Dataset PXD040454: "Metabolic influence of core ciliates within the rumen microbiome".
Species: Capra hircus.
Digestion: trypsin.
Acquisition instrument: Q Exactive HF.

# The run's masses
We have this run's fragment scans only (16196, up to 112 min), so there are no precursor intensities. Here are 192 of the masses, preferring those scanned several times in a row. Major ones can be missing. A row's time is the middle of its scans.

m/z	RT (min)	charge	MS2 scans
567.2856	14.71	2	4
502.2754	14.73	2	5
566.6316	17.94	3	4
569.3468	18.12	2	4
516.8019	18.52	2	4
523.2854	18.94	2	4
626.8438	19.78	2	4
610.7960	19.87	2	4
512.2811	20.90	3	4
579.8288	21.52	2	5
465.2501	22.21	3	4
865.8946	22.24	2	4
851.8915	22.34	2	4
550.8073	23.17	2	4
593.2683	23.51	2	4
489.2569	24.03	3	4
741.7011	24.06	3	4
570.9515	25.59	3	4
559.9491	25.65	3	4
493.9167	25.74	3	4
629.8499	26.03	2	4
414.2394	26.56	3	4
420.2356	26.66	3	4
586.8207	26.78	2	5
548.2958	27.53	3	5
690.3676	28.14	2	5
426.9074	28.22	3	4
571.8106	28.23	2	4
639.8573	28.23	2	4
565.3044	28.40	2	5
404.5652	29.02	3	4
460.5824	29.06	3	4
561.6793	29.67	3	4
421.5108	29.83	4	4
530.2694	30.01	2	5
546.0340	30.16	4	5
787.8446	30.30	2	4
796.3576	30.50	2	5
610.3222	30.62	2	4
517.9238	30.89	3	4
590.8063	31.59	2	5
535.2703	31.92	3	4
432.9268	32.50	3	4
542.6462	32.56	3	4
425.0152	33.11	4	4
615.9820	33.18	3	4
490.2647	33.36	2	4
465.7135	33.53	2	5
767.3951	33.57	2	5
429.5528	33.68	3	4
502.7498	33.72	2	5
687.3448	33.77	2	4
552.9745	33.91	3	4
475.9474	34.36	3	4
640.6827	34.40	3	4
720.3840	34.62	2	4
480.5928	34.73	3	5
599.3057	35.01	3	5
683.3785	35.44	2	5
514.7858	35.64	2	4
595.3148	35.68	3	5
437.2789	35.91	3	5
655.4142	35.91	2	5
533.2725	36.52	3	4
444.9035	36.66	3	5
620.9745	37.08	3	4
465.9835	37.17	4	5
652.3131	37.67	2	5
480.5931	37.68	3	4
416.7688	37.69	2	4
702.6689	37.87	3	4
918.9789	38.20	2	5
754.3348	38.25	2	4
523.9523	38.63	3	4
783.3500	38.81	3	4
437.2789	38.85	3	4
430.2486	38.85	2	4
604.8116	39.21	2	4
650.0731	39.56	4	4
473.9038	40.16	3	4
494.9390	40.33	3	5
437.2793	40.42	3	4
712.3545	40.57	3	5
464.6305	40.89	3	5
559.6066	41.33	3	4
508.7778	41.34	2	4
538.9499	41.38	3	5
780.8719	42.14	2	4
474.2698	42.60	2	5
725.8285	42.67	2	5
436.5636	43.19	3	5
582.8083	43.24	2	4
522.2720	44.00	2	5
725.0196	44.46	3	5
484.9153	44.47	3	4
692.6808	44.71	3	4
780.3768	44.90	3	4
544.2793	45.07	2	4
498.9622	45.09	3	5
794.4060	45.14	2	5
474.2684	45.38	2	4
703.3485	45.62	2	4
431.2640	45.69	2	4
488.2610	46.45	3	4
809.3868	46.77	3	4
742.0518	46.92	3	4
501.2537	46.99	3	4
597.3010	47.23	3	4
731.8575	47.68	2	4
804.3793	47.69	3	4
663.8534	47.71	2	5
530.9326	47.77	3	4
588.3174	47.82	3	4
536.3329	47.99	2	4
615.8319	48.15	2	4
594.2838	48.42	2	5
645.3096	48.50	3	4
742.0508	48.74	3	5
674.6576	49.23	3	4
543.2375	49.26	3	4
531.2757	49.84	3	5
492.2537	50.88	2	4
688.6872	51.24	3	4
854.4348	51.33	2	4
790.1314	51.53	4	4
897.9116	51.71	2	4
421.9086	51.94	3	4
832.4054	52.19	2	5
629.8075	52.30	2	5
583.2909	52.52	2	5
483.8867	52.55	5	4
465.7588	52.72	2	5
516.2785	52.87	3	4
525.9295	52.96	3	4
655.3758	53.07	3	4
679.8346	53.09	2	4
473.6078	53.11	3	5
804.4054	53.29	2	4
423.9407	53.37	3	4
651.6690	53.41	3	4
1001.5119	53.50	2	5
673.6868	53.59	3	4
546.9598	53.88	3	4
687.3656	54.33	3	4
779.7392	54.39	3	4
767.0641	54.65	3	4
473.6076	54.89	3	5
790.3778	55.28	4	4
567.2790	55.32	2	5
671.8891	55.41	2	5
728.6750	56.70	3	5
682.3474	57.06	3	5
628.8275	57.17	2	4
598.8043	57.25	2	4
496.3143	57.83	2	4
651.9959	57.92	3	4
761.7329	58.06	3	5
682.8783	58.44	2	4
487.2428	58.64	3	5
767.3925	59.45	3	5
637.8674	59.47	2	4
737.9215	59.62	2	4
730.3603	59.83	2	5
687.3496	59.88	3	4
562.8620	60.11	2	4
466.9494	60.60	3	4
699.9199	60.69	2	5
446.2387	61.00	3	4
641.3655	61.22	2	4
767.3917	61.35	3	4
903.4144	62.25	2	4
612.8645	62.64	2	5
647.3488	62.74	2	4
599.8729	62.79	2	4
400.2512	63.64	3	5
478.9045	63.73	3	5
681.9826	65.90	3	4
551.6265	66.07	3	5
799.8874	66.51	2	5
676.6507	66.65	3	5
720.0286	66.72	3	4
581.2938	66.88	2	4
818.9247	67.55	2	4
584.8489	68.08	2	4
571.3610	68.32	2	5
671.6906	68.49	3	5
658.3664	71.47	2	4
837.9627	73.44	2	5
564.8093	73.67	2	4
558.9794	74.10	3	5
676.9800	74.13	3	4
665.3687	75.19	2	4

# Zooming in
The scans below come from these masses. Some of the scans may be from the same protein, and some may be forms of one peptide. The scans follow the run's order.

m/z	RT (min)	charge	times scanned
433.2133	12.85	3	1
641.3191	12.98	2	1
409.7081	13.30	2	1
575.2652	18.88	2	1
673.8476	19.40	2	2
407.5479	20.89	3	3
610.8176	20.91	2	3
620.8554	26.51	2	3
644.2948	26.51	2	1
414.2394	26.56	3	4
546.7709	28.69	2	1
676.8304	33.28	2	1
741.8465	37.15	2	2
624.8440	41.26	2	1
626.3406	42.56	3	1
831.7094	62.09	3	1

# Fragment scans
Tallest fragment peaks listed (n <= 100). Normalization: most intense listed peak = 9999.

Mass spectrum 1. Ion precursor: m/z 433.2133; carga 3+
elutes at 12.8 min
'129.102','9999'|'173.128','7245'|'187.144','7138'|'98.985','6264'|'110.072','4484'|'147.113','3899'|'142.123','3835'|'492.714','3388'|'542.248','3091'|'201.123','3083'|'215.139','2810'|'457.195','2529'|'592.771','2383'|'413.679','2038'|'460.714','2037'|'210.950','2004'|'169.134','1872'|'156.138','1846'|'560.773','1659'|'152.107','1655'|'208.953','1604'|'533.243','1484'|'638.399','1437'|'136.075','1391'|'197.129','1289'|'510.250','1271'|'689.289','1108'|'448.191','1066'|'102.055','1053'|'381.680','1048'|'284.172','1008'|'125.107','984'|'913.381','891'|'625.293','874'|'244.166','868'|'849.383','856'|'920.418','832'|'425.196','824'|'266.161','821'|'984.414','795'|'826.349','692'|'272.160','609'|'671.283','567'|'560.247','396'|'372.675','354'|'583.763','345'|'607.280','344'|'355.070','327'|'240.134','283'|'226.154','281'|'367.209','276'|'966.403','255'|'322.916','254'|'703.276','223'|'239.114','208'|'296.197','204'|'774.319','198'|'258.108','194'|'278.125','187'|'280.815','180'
Annotation:
  147.113 y1
  284.172 y2
  560.247 y4
  689.289 y5
  826.349 y6
  413.679 y6^2
  913.381 y7
  457.195 y7^2
  984.414 y8
  492.714 y8^2
  542.248 y9^2
  592.771 y10^2
  215.139 b2
  129.102 y1-H2O
  266.161 y2-H2O
  367.209 y3-CH4SO
  625.293 y5-CH4SO
  671.283 y5-H2O
  381.680 y6-CH4SO^2
  849.383 y7-CH4SO
  425.196 y7-CH4SO^2
  448.191 y7-H2O^2
  920.418 y8-CH4SO
  966.403 y8-H2O
  460.714 y8-CH4SO^2
  510.250 y9-CH4SO^2
  533.243 y9-H2O^2
  560.773 y10-CH4SO^2
  583.763 y10-H2O^2
  197.129 b2-H2O
  296.197 b3-H2O
  187.144 a2
  173.128 int. TV-CO
  201.123 int. TV
  272.160 int. TVA
  102.055 immonium E
  110.072 immonium H
ID: LTVASHEEM[+15.9949]HK
Estimated confidence: almost certain
From: Protein S100-A9 (A0A8C2R3X8)

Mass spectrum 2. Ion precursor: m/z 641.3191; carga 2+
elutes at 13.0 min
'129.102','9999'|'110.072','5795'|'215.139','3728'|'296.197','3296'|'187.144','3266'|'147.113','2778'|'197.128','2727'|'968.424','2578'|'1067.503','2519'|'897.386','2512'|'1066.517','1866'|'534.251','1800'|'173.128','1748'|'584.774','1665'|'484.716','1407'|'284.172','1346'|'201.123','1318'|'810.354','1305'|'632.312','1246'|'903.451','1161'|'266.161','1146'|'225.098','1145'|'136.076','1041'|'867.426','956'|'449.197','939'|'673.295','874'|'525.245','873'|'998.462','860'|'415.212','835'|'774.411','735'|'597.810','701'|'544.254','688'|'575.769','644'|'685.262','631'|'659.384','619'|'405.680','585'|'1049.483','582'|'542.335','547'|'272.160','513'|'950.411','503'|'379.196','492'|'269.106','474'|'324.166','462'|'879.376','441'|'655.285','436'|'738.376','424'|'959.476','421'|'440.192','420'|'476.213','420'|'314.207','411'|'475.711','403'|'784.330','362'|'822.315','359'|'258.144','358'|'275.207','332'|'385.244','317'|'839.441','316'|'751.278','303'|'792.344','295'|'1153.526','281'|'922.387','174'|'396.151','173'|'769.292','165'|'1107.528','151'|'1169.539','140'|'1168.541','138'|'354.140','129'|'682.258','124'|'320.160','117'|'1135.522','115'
Against scan 1, the neutral mass is about 15.99 Da lighter. The peaks in common include that scan's b2, y1 and y2. Moved by the same mass, divided by the ion's charge: that scan's y4 to 544.254, y5 to 673.295, y6 to 810.354, y6^2 to 405.680, y7 to 897.386.
Annotation:
  147.113 y1
  284.172 y2
  415.212 y3
  544.254 y4
  673.295 y5
  810.354 y6
  405.680 y6^2
  897.386 y7
  449.197 y7^2
  968.424 y8
  484.716 y8^2
  534.251 y9^2
  1168.541 y10
  584.774 y10^2
  215.139 b2
  314.207 b3
  385.244 b4
  738.376 b7
  867.426 b8
  998.462 b9
  1135.522 b10
  129.102 y1-H2O
  266.161 y2-H2O
  655.285 y5-H2O
  792.344 y6-H2O
  879.376 y7-H2O
  440.192 y7-H2O^2
  950.411 y8-H2O
  475.711 y8-H2O^2
  1049.483 y9-H2O
  525.245 y9-H2O^2
  575.769 y10-H2O^2
  197.128 b2-H2O
  296.197 b3-H2O
  187.144 a2
  1107.528 a10
  632.312 parent-H2O^2
  173.128 int. TV-CO
  201.123 int. TV
  225.098 int. SH
  258.144 int. VAS
  269.106 int. MH
  272.160 int. TVA
  354.140 int. SHE
  396.151 int. HEE
  110.072 immonium H
  476.213 y8-H2O^2 isotope
  1169.539 y10 isotope
ID: LTVASHEEMHK
Estimated confidence: almost certain
From: Protein S100-A9 (A0A8C2R3X8)

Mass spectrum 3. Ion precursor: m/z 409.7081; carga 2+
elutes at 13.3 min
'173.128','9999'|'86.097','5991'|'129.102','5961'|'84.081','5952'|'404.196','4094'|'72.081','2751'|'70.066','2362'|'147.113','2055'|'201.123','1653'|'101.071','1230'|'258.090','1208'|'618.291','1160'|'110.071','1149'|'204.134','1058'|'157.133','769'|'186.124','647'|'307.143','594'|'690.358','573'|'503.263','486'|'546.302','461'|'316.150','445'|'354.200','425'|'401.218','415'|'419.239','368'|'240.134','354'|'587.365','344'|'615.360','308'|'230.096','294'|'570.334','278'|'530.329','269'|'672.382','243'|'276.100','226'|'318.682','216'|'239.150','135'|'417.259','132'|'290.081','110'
Annotation:
  147.113 y1
  307.143 y2
  404.196 y3
  503.263 y4
  618.291 y5
  201.123 b2
  316.150 b3
  129.102 y1-H2O
  173.128 a2
  230.096 int. PC[+57.0215]-CO
  258.090 int. PC[+57.0215]
  70.066 immonium P
  72.081 immonium V
  84.081 immonium K-NH3
ID: TVDVPC[+57.0215]K
Estimated confidence: highly likely
From: Ig-like domain-containing protein (A0A452E2P1)

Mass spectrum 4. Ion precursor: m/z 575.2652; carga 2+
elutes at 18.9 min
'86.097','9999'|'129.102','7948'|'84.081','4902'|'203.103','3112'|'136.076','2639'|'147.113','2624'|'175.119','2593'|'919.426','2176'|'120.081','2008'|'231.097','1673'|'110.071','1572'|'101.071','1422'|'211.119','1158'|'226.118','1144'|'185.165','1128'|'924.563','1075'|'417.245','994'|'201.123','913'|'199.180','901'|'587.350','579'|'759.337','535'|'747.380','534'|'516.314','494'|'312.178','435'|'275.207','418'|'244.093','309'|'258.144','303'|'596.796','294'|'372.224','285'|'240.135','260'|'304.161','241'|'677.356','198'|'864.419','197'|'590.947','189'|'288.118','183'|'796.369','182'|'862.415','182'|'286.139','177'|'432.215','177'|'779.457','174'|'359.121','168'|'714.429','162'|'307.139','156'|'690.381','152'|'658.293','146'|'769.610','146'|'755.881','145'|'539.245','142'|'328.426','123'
Annotation:
  175.119 y1
  304.161 y2
  417.245 y3
  516.314 y4
  587.350 y5
  747.380 y6
  862.415 y7
  919.426 y8
  231.097 b2
  288.118 b3
  203.103 a2
  86.097 immonium L/I
ID: TEGDC[+57.0215]AVLER
Estimated confidence: almost certain
From: EF-hand domain-containing protein (A0A8C2NPV3)

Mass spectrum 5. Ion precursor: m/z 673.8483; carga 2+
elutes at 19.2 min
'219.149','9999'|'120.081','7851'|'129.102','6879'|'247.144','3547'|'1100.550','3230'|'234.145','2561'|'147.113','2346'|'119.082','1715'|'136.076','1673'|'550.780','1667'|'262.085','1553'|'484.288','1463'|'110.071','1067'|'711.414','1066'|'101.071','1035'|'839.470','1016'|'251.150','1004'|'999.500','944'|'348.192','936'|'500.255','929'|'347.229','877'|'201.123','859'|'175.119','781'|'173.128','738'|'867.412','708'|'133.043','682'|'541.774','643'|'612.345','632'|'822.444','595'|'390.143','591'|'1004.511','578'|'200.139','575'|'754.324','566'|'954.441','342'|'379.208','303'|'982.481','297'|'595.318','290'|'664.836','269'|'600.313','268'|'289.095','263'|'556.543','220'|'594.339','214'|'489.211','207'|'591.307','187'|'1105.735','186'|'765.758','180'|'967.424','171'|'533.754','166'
Annotation:
  147.113 y1
  234.145 y2
  347.229 y3
  484.288 y4
  612.345 y5
  711.414 y6
  839.470 y7
  999.500 y8
  500.255 y8^2
  1100.550 y9
  550.780 y9^2
  600.313 y10^2
  247.144 b2
  348.192 b3
  129.102 y1-H2O
  594.339 y5-H2O
  595.318 y5-NH3
  822.444 y7-NH3
  982.481 y8-NH3
  541.774 y9-H2O^2
  591.307 y10-H2O^2
  219.149 a2
  664.836 parent-H2O^2
  173.128 int. VT-CO
  201.123 int. VT
  251.150 int. HL
  262.085 int. TC[+57.0215]
  289.095 int. C[+57.0215]Q
  379.208 int. QHL
  390.143 int. TC[+57.0215]Q
  489.211 int. VTC[+57.0215]Q
  101.071 immonium Q
  110.071 immonium H
  120.081 immonium F
  133.043 immonium C(cam)
ID: FVTC[+57.0215]QVQHLSK
Estimated confidence: almost certain
From: Ig-like domain-containing protein (A0A452E2P1)

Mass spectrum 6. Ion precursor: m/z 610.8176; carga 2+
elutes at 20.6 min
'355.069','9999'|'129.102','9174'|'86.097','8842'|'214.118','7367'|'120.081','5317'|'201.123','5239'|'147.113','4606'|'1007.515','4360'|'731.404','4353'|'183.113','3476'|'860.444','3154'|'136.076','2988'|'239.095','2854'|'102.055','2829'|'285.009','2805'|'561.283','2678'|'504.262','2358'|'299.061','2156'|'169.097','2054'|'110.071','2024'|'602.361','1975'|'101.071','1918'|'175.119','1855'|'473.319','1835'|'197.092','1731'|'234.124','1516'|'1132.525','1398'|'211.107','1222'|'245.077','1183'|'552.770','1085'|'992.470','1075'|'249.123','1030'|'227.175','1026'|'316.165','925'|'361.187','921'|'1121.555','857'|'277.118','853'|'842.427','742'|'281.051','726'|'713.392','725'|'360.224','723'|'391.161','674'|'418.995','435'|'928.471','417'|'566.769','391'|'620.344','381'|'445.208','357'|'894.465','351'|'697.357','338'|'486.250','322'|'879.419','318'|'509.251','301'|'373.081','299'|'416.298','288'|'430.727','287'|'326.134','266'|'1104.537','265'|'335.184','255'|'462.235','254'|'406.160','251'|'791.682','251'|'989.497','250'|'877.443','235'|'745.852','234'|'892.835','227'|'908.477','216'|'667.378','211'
Annotation:
  147.113 y1
  416.298 y3
  473.319 y4
  602.361 y5
  731.404 y6
  860.444 y7
  430.727 y7^2
  1007.515 y8
  504.262 y8^2
  1121.555 y9
  561.283 y9^2
  214.118 b2
  361.187 b3
  129.102 y1-H2O
  713.392 y6-H2O
  989.497 y8-H2O
  1104.537 y9-NH3
  552.770 y9-NH3^2
  197.092 b2-NH3
  249.123 int. FE-CO
  277.118 int. FE
  391.161 int. NFE
  406.160 int. FEE
  86.097 immonium L/I
  102.055 immonium E
  120.081 immonium F
ID: VNFEEEGLRK
Estimated confidence: almost certain
From: Lipocalin/cytosolic fatty-acid binding domain-containing protein (A0A8C2RSW1)

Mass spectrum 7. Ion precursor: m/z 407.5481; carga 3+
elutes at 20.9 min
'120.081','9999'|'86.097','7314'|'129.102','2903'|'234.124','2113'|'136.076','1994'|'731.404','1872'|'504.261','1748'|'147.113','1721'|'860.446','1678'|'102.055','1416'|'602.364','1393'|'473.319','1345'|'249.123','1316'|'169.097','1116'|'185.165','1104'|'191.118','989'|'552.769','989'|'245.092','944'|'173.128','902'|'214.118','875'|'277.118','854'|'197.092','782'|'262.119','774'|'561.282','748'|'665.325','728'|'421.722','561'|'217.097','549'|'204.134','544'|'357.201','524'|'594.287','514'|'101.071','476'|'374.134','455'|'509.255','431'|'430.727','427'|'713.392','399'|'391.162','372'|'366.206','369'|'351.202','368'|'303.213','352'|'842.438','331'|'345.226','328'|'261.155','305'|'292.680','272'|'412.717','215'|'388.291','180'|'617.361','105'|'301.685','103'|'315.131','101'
The same neutral mass as scan 6, at another charge and at about the same time. Shared peaks include scan 6's y1, y4, y5, y6, y7, y7^2, y8^2 and y9^2.
Annotation:
  147.113 y1
  303.213 y2
  473.319 y4
  602.364 y5
  301.685 y5^2
  731.404 y6
  366.206 y6^2
  860.446 y7
  430.727 y7^2
  504.261 y8^2
  561.282 y9^2
  214.118 b2
  129.102 y1-H2O
  292.680 y5-H2O^2
  713.392 y6-H2O
  357.201 y6-H2O^2
  842.438 y7-H2O
  421.722 y7-H2O^2
  552.769 y9-NH3^2
  197.092 b2-NH3
  234.124 int. NF-CO
  249.123 int. FE-CO
  262.119 int. NF
  277.118 int. FE
  391.162 int. NFE
  86.097 immonium L/I
  102.055 immonium E
  120.081 immonium F
ID: VNFEEEGLRK
Estimated confidence: almost certain
From: Lipocalin/cytosolic fatty-acid binding domain-containing protein (A0A8C2RSW1)

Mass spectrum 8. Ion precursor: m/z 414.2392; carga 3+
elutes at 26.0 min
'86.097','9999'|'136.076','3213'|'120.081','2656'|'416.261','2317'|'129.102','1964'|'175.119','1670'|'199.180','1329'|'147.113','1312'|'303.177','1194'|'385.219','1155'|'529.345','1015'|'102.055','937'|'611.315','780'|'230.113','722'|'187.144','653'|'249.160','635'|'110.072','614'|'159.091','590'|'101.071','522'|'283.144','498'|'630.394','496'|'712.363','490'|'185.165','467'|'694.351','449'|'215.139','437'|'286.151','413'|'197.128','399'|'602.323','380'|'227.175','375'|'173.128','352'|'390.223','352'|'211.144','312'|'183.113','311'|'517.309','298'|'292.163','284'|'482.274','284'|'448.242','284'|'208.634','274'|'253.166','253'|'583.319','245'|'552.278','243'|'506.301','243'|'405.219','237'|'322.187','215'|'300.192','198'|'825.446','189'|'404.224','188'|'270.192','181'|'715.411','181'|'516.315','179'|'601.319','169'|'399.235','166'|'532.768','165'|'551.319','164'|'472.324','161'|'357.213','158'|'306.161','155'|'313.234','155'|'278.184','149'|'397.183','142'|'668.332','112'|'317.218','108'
Annotation:
  175.119 y1
  303.177 y2
  416.261 y3
  208.634 y3^2
  529.345 y4
  630.394 y5
  270.192 b2
  385.219 b3
  482.274 b4
  611.315 b5
  306.161 b5^2
  712.363 b6
  825.446 b7
  286.151 y2-NH3
  399.235 y3-NH3
  253.166 b2-NH3
  694.351 b6-H2O
  404.224 b7-H2O^2
  583.319 a5
  187.144 int. TL-CO
  197.128 int. TL-H2O
  199.180 int. LI-CO
  215.139 int. TL
  227.175 int. LI
  86.097 immonium L/I
  101.071 immonium Q
  102.055 immonium E
ID: LRDPETLIQR
Estimated confidence: almost certain
From: Protein S100-A9 (A0A8C2R3X8)

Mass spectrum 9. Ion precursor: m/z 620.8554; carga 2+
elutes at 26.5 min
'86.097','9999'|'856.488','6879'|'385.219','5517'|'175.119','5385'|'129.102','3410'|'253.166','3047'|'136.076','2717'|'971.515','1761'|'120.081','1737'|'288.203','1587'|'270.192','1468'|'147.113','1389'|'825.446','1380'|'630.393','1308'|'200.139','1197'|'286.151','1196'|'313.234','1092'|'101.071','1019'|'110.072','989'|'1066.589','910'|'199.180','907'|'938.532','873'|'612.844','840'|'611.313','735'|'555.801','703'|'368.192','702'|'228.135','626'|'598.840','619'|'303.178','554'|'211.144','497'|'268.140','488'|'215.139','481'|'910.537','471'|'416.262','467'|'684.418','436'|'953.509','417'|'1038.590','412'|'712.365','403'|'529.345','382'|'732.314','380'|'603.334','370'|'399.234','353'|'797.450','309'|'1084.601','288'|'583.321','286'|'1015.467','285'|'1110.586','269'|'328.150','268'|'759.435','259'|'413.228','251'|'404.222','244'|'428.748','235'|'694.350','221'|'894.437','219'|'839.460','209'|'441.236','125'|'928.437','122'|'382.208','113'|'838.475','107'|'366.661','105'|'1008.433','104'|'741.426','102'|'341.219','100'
The same neutral mass as scan 8, in a different charge state and at about the same time. Shared peaks include scan 8's b5, b6, b7, y1, y2, y3, y4 and y5.
Annotation:
  175.119 y1
  303.178 y2
  416.262 y3
  529.345 y4
  630.393 y5
  759.435 y6
  856.488 y7
  428.748 y7^2
  971.515 y8
  270.192 b2
  385.219 b3
  611.313 b5
  712.365 b6
  825.446 b7
  413.228 b7^2
  938.532 b8
  1066.589 b9
  286.151 y2-NH3
  399.234 y3-NH3
  741.426 y6-H2O
  838.475 y7-H2O
  839.460 y7-NH3
  953.509 y8-H2O
  1110.586 y9-NH3
  555.801 y9-NH3^2
  253.166 b2-NH3
  368.192 b3-NH3
  694.350 b6-H2O
  404.222 b7-H2O^2
  583.321 a5
  797.450 a7
  910.537 a8
  1038.590 a9
  215.139 int. TL
  328.150 int. PET
  441.236 int. PETL
  86.097 immonium L/I
  101.071 immonium Q
ID: LRDPETLIQR
Estimated confidence: almost certain
From: Protein S100-A9 (A0A8C2R3X8)

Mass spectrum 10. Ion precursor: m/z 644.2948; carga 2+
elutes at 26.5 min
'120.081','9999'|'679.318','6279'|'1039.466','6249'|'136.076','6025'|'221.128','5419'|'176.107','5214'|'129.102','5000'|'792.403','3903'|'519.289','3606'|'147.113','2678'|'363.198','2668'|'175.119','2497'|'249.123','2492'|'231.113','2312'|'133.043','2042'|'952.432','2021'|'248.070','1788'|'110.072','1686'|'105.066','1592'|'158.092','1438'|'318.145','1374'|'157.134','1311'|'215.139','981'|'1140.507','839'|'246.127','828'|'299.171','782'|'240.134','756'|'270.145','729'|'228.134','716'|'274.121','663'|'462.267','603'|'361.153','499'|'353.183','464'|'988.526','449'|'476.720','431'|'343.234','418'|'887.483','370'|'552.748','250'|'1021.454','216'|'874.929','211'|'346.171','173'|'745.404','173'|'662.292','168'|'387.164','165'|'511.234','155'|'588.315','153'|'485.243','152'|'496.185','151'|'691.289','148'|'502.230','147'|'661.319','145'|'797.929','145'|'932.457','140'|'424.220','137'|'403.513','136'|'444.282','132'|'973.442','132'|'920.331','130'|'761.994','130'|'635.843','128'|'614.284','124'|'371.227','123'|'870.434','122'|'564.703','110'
Annotation:
  175.119 y1
  363.198 y3
  462.267 y4
  519.289 y5
  679.318 y6
  792.403 y7
  952.432 y8
  476.720 y8^2
  1039.466 y9
  1140.507 y10
  249.123 b2
  496.185 b4
  158.092 y1-NH3
  346.171 y3-NH3
  662.292 y6-NH3
  1021.454 y9-H2O
  511.234 y9-H2O^2
  231.113 b2-H2O
  318.145 b3-H2O
  221.128 a2
  246.127 int. C[+57.0215]L-CO
  248.070 int. SC[+57.0215]
  274.121 int. C[+57.0215]L
  361.153 int. SC[+57.0215]L
  120.081 immonium F
  133.043 immonium C(cam)
ID: FTSC[+57.0215]LC[+57.0215]GVSTR
Estimated confidence: almost certain
From: Prolactin-induced protein (A0A8C2NCQ1)

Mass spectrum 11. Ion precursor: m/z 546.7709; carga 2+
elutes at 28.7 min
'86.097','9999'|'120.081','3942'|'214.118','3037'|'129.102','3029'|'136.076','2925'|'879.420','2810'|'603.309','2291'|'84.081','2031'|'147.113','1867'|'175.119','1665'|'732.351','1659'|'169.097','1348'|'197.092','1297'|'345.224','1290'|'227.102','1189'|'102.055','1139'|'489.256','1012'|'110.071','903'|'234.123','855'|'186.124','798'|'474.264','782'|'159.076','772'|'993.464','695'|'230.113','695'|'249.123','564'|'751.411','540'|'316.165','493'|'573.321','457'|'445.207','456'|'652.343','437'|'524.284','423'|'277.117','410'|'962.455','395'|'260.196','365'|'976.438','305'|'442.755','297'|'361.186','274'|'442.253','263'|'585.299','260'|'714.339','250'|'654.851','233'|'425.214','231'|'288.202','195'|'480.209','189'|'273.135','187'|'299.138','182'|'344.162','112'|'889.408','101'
Relative to scan 6, the neutral mass is about 128.09 Da lighter. Shared peaks include that scan's b2 and b3. Shifted by that mass: that scan's y3 to 288.202 (y2 here), y4 to 345.224 (y3 here), y5 to 474.264 (y4 here), y6 to 603.309 (y5 here), y7 to 732.351 (y6 here).
Annotation:
  175.119 y1
  288.202 y2
  345.224 y3
  474.264 y4
  603.309 y5
  732.351 y6
  879.420 y7
  993.464 y8
  214.118 b2
  361.186 b3
  585.299 y5-H2O
  714.339 y6-H2O
  976.438 y8-NH3
  197.092 b2-NH3
  344.162 b3-NH3
  186.124 a2
  249.123 int. FE-CO
  277.117 int. FE
  86.097 immonium L/I
  102.055 immonium E
  120.081 immonium F
ID: VNFEEEGLR
Estimated confidence: almost certain
From: Lipocalin/cytosolic fatty-acid binding domain-containing protein (A0A8C2RSW1)

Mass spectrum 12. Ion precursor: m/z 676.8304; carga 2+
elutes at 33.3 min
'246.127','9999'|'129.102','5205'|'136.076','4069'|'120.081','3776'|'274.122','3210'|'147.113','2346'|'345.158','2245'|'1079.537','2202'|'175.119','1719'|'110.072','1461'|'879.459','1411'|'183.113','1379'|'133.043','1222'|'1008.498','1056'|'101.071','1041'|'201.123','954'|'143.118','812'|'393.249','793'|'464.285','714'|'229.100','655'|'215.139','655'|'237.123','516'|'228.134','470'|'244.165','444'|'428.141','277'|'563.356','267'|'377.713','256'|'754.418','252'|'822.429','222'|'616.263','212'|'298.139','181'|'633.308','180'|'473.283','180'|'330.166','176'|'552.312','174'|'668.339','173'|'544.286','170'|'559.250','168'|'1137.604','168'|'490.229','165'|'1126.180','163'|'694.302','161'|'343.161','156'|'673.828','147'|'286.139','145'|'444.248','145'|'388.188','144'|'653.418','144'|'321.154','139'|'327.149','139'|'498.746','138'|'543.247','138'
Annotation:
  147.113 y1
  393.249 y3
  464.285 y4
  563.356 y5
  822.429 y8
  879.459 y9
  1008.498 y10
  1079.537 y11
  274.122 b2
  345.158 b3
  129.102 y1-H2O
  327.149 b3-H2O
  133.043 a1
  246.127 a2
  286.139 int. DVA
  343.161 int. GDVA
  120.081 immonium F
ID: C[+57.0215]LAEGSGDVAFVK
Estimated confidence: almost certain
From: Serotransferrin (TF, A0A452FJF9)

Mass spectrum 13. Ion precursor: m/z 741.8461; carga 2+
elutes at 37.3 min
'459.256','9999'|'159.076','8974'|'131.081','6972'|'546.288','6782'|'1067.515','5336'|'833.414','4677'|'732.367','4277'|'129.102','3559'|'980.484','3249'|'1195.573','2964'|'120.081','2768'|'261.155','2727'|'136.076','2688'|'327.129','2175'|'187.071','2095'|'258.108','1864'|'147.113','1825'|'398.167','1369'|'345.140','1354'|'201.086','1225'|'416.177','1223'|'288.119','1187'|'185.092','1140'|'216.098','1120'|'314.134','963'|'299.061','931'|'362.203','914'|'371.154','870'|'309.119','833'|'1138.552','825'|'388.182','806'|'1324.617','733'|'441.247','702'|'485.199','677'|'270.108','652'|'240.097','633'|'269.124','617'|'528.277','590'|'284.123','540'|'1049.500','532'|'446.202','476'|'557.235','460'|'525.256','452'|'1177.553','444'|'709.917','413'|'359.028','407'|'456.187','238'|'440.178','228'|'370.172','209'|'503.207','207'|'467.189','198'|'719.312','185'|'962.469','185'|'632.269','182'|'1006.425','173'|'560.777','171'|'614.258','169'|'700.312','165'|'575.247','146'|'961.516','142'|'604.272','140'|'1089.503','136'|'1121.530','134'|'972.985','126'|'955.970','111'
Annotation:
  147.113 y1
  261.155 y3
  362.203 y4
  459.256 y5
  546.288 y6
  732.367 y7
  833.414 y8
  980.484 y9
  1067.515 y10
  1138.552 y11
  1195.573 y12
  1324.617 y13
  159.076 b2
  288.119 b3
  345.140 b4
  416.177 b5
  503.207 b6
  129.102 y1-H2O
  441.247 y5-H2O
  528.277 y6-H2O
  962.469 y9-H2O
  1049.500 y10-H2O
  525.256 y10-H2O^2
  1121.530 y11-NH3
  560.777 y11-H2O^2
  1177.553 y12-H2O
  270.108 b3-H2O
  327.129 b4-H2O
  398.167 b5-H2O
  485.199 b6-H2O
  632.269 b7-H2O
  1006.425 b10-H2O
  131.081 a2
  388.182 a5
  185.092 int. SP
  187.071 int. EG
  201.086 int. AE
  216.098 int. GAS
  240.097 int. AEG-H2O
  258.108 int. AEG
  120.081 immonium F
ID: SAEGASFTWSPTGGK
Estimated confidence: almost certain
From: Ig-like domain-containing protein (A0A452E2P1)

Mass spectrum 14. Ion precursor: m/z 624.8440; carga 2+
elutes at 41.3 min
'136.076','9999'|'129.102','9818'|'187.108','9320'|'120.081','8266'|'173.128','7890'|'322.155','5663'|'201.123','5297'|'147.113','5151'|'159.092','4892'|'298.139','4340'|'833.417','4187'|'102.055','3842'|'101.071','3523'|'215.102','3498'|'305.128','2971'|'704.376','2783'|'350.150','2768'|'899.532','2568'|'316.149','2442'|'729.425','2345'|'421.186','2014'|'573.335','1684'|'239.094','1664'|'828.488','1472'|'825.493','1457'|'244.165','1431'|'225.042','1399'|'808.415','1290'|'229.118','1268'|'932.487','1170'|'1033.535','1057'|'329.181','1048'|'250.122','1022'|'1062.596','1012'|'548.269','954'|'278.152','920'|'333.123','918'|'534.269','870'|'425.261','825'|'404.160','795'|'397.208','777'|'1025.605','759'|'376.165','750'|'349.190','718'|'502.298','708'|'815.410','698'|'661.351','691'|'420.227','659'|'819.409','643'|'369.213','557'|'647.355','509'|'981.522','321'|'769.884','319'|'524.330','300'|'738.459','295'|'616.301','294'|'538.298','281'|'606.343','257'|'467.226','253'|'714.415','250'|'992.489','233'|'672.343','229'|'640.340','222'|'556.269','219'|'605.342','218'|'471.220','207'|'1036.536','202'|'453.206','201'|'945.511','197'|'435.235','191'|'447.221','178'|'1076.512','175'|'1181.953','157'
Annotation:
  147.113 y1
  502.298 y5
  573.335 y6
  729.425 y8
  828.488 y9
  899.532 y10
  1062.596 y11
  350.150 b2
  421.186 b3
  129.102 y1-H2O
  322.155 a2
  136.076 immonium Y
  159.092 immonium W
ID: WYAVGVAGNAIK
Estimated confidence: almost certain
From: Lipocalin 2 (LCN2, A0A8C2RJI7)

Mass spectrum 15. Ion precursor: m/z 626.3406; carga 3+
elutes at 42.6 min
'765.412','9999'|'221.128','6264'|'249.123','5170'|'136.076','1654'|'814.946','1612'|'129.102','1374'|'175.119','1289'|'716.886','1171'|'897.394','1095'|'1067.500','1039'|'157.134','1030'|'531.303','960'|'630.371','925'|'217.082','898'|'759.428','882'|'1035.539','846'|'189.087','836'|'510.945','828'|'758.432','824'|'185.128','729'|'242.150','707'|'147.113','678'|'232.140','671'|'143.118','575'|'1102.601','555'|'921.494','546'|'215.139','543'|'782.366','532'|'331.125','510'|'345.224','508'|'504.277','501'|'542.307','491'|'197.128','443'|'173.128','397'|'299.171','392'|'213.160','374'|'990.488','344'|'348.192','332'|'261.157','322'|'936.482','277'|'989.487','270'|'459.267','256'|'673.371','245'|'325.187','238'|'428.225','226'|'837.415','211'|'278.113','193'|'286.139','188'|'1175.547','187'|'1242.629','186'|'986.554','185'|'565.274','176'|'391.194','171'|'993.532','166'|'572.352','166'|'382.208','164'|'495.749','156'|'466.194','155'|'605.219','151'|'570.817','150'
Annotation:
  175.119 y1
  459.267 y4
  572.352 y5
  1102.601 y10
  673.371 y12^2
  716.886 y13^2
  765.412 y14^2
  814.946 y15^2
  249.123 b2
  348.192 b3
  428.225 b8-NH3^2
  221.128 a2
  197.128 int. VP
  215.139 int. TL
ID: TFVPSSRPGQFTLGNIR
Estimated confidence: almost certain
From: Lipocalin 2 (LCN2, A0A8C2RJI7)

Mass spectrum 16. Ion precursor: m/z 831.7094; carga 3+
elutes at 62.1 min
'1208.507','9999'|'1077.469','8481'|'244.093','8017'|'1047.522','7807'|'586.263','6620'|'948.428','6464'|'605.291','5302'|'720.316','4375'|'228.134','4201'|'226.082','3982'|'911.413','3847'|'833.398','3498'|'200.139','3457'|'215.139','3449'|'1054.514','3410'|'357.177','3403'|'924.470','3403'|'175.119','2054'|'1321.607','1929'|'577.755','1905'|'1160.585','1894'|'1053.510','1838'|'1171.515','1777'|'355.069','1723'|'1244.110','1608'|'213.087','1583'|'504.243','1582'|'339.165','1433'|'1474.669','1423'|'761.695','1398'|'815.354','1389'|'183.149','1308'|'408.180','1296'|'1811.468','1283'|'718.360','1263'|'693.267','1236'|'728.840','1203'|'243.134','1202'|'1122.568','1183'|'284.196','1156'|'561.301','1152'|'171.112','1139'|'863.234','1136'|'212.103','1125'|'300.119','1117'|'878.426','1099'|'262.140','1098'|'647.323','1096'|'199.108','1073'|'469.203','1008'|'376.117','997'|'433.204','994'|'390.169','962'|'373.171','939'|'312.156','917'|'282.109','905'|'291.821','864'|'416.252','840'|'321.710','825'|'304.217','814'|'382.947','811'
Annotation:
  262.140 y2
  504.243 y4
  605.291 y5
  720.316 y6
  833.398 y7
  948.428 y8
  1077.469 y9
  1208.507 y10
  1321.607 y11
  815.354 b7
  408.180 b7^2
  1171.515 b10
  586.263 b10^2
  373.171 y3-NH3
  226.082 b2-NH3
  469.203 b4-NH3
  911.413 b8-NH3
  577.755 b10-NH3^2
  200.139 int. IN-CO
  215.139 int. EI-CO
  228.134 int. IN
  243.134 int. EI
  244.093 int. NE
  339.165 int. INE-H2O
  357.177 int. INE
  376.117 int. MED
ID: QNKDEEAINEIMEDLDTNQDK with an M+1 precursor
Estimated confidence: almost certain
From: Protein S100-A9 (A0A8C2R3X8)

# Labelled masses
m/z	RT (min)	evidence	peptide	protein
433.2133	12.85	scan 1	LTVASHEEM[+15.9949]HK	Protein S100-A9 (A0A8C2R3X8)
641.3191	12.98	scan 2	LTVASHEEMHK	Protein S100-A9 (A0A8C2R3X8)
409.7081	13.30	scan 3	TVDVPC[+57.0215]K	Ig-like domain-containing protein (A0A452E2P1)
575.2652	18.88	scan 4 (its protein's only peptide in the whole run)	TEGDC[+57.0215]AVLER	EF-hand domain-containing protein (A0A8C2NPV3) (rests on one peptide)
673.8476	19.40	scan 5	FVTC[+57.0215]QVQHLSK	Ig-like domain-containing protein (A0A452E2P1)
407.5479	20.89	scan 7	VNFEEEGLRK	Lipocalin/cytosolic fatty-acid binding domain-containing protein (A0A8C2RSW1)
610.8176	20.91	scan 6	VNFEEEGLRK	Lipocalin/cytosolic fatty-acid binding domain-containing protein (A0A8C2RSW1)
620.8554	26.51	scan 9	LRDPETLIQR	Protein S100-A9 (A0A8C2R3X8)
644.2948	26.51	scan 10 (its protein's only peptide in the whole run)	FTSC[+57.0215]LC[+57.0215]GVSTR	Prolactin-induced protein (A0A8C2NCQ1) (rests on one peptide)
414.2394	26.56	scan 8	LRDPETLIQR	Protein S100-A9 (A0A8C2R3X8)
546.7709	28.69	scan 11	VNFEEEGLR	Lipocalin/cytosolic fatty-acid binding domain-containing protein (A0A8C2RSW1)
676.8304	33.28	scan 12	C[+57.0215]LAEGSGDVAFVK	Serotransferrin (A0A452FJF9)
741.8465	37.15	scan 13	SAEGASFTWSPTGGK	Ig-like domain-containing protein (A0A452E2P1)
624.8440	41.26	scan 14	WYAVGVAGNAIK	LCN2
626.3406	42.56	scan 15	TFVPSSRPGQFTLGNIR	LCN2
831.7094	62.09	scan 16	QNKDEEAINEIMEDLDTNQDK with an M+1 precursor	Protein S100-A9 (A0A8C2R3X8)

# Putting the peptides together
- Scans 1, 2, 8, 9 and 16: 3 peptides of Protein S100-A9 (A0A8C2R3X8). These scans cover residues 26-35, 52-72 and 86-96 of its 216 residues.
- Scans 3, 5 and 13: 3 peptides of Ig-like domain-containing protein (A0A452E2P1). These scans cover residues 144-154, 158-164 and 208-222 of its 333 residues.
- Scans 6, 7 and 11: 2 peptides of Lipocalin/cytosolic fatty-acid binding domain-containing protein (A0A8C2RSW1). These scans cover residues 122-131 of its 170 residues.
- Scans 14 and 15: 2 peptides of Lipocalin 2 (LCN2, A0A8C2RJI7). These scans cover residues 68-79 and 119-135 of its 216 residues.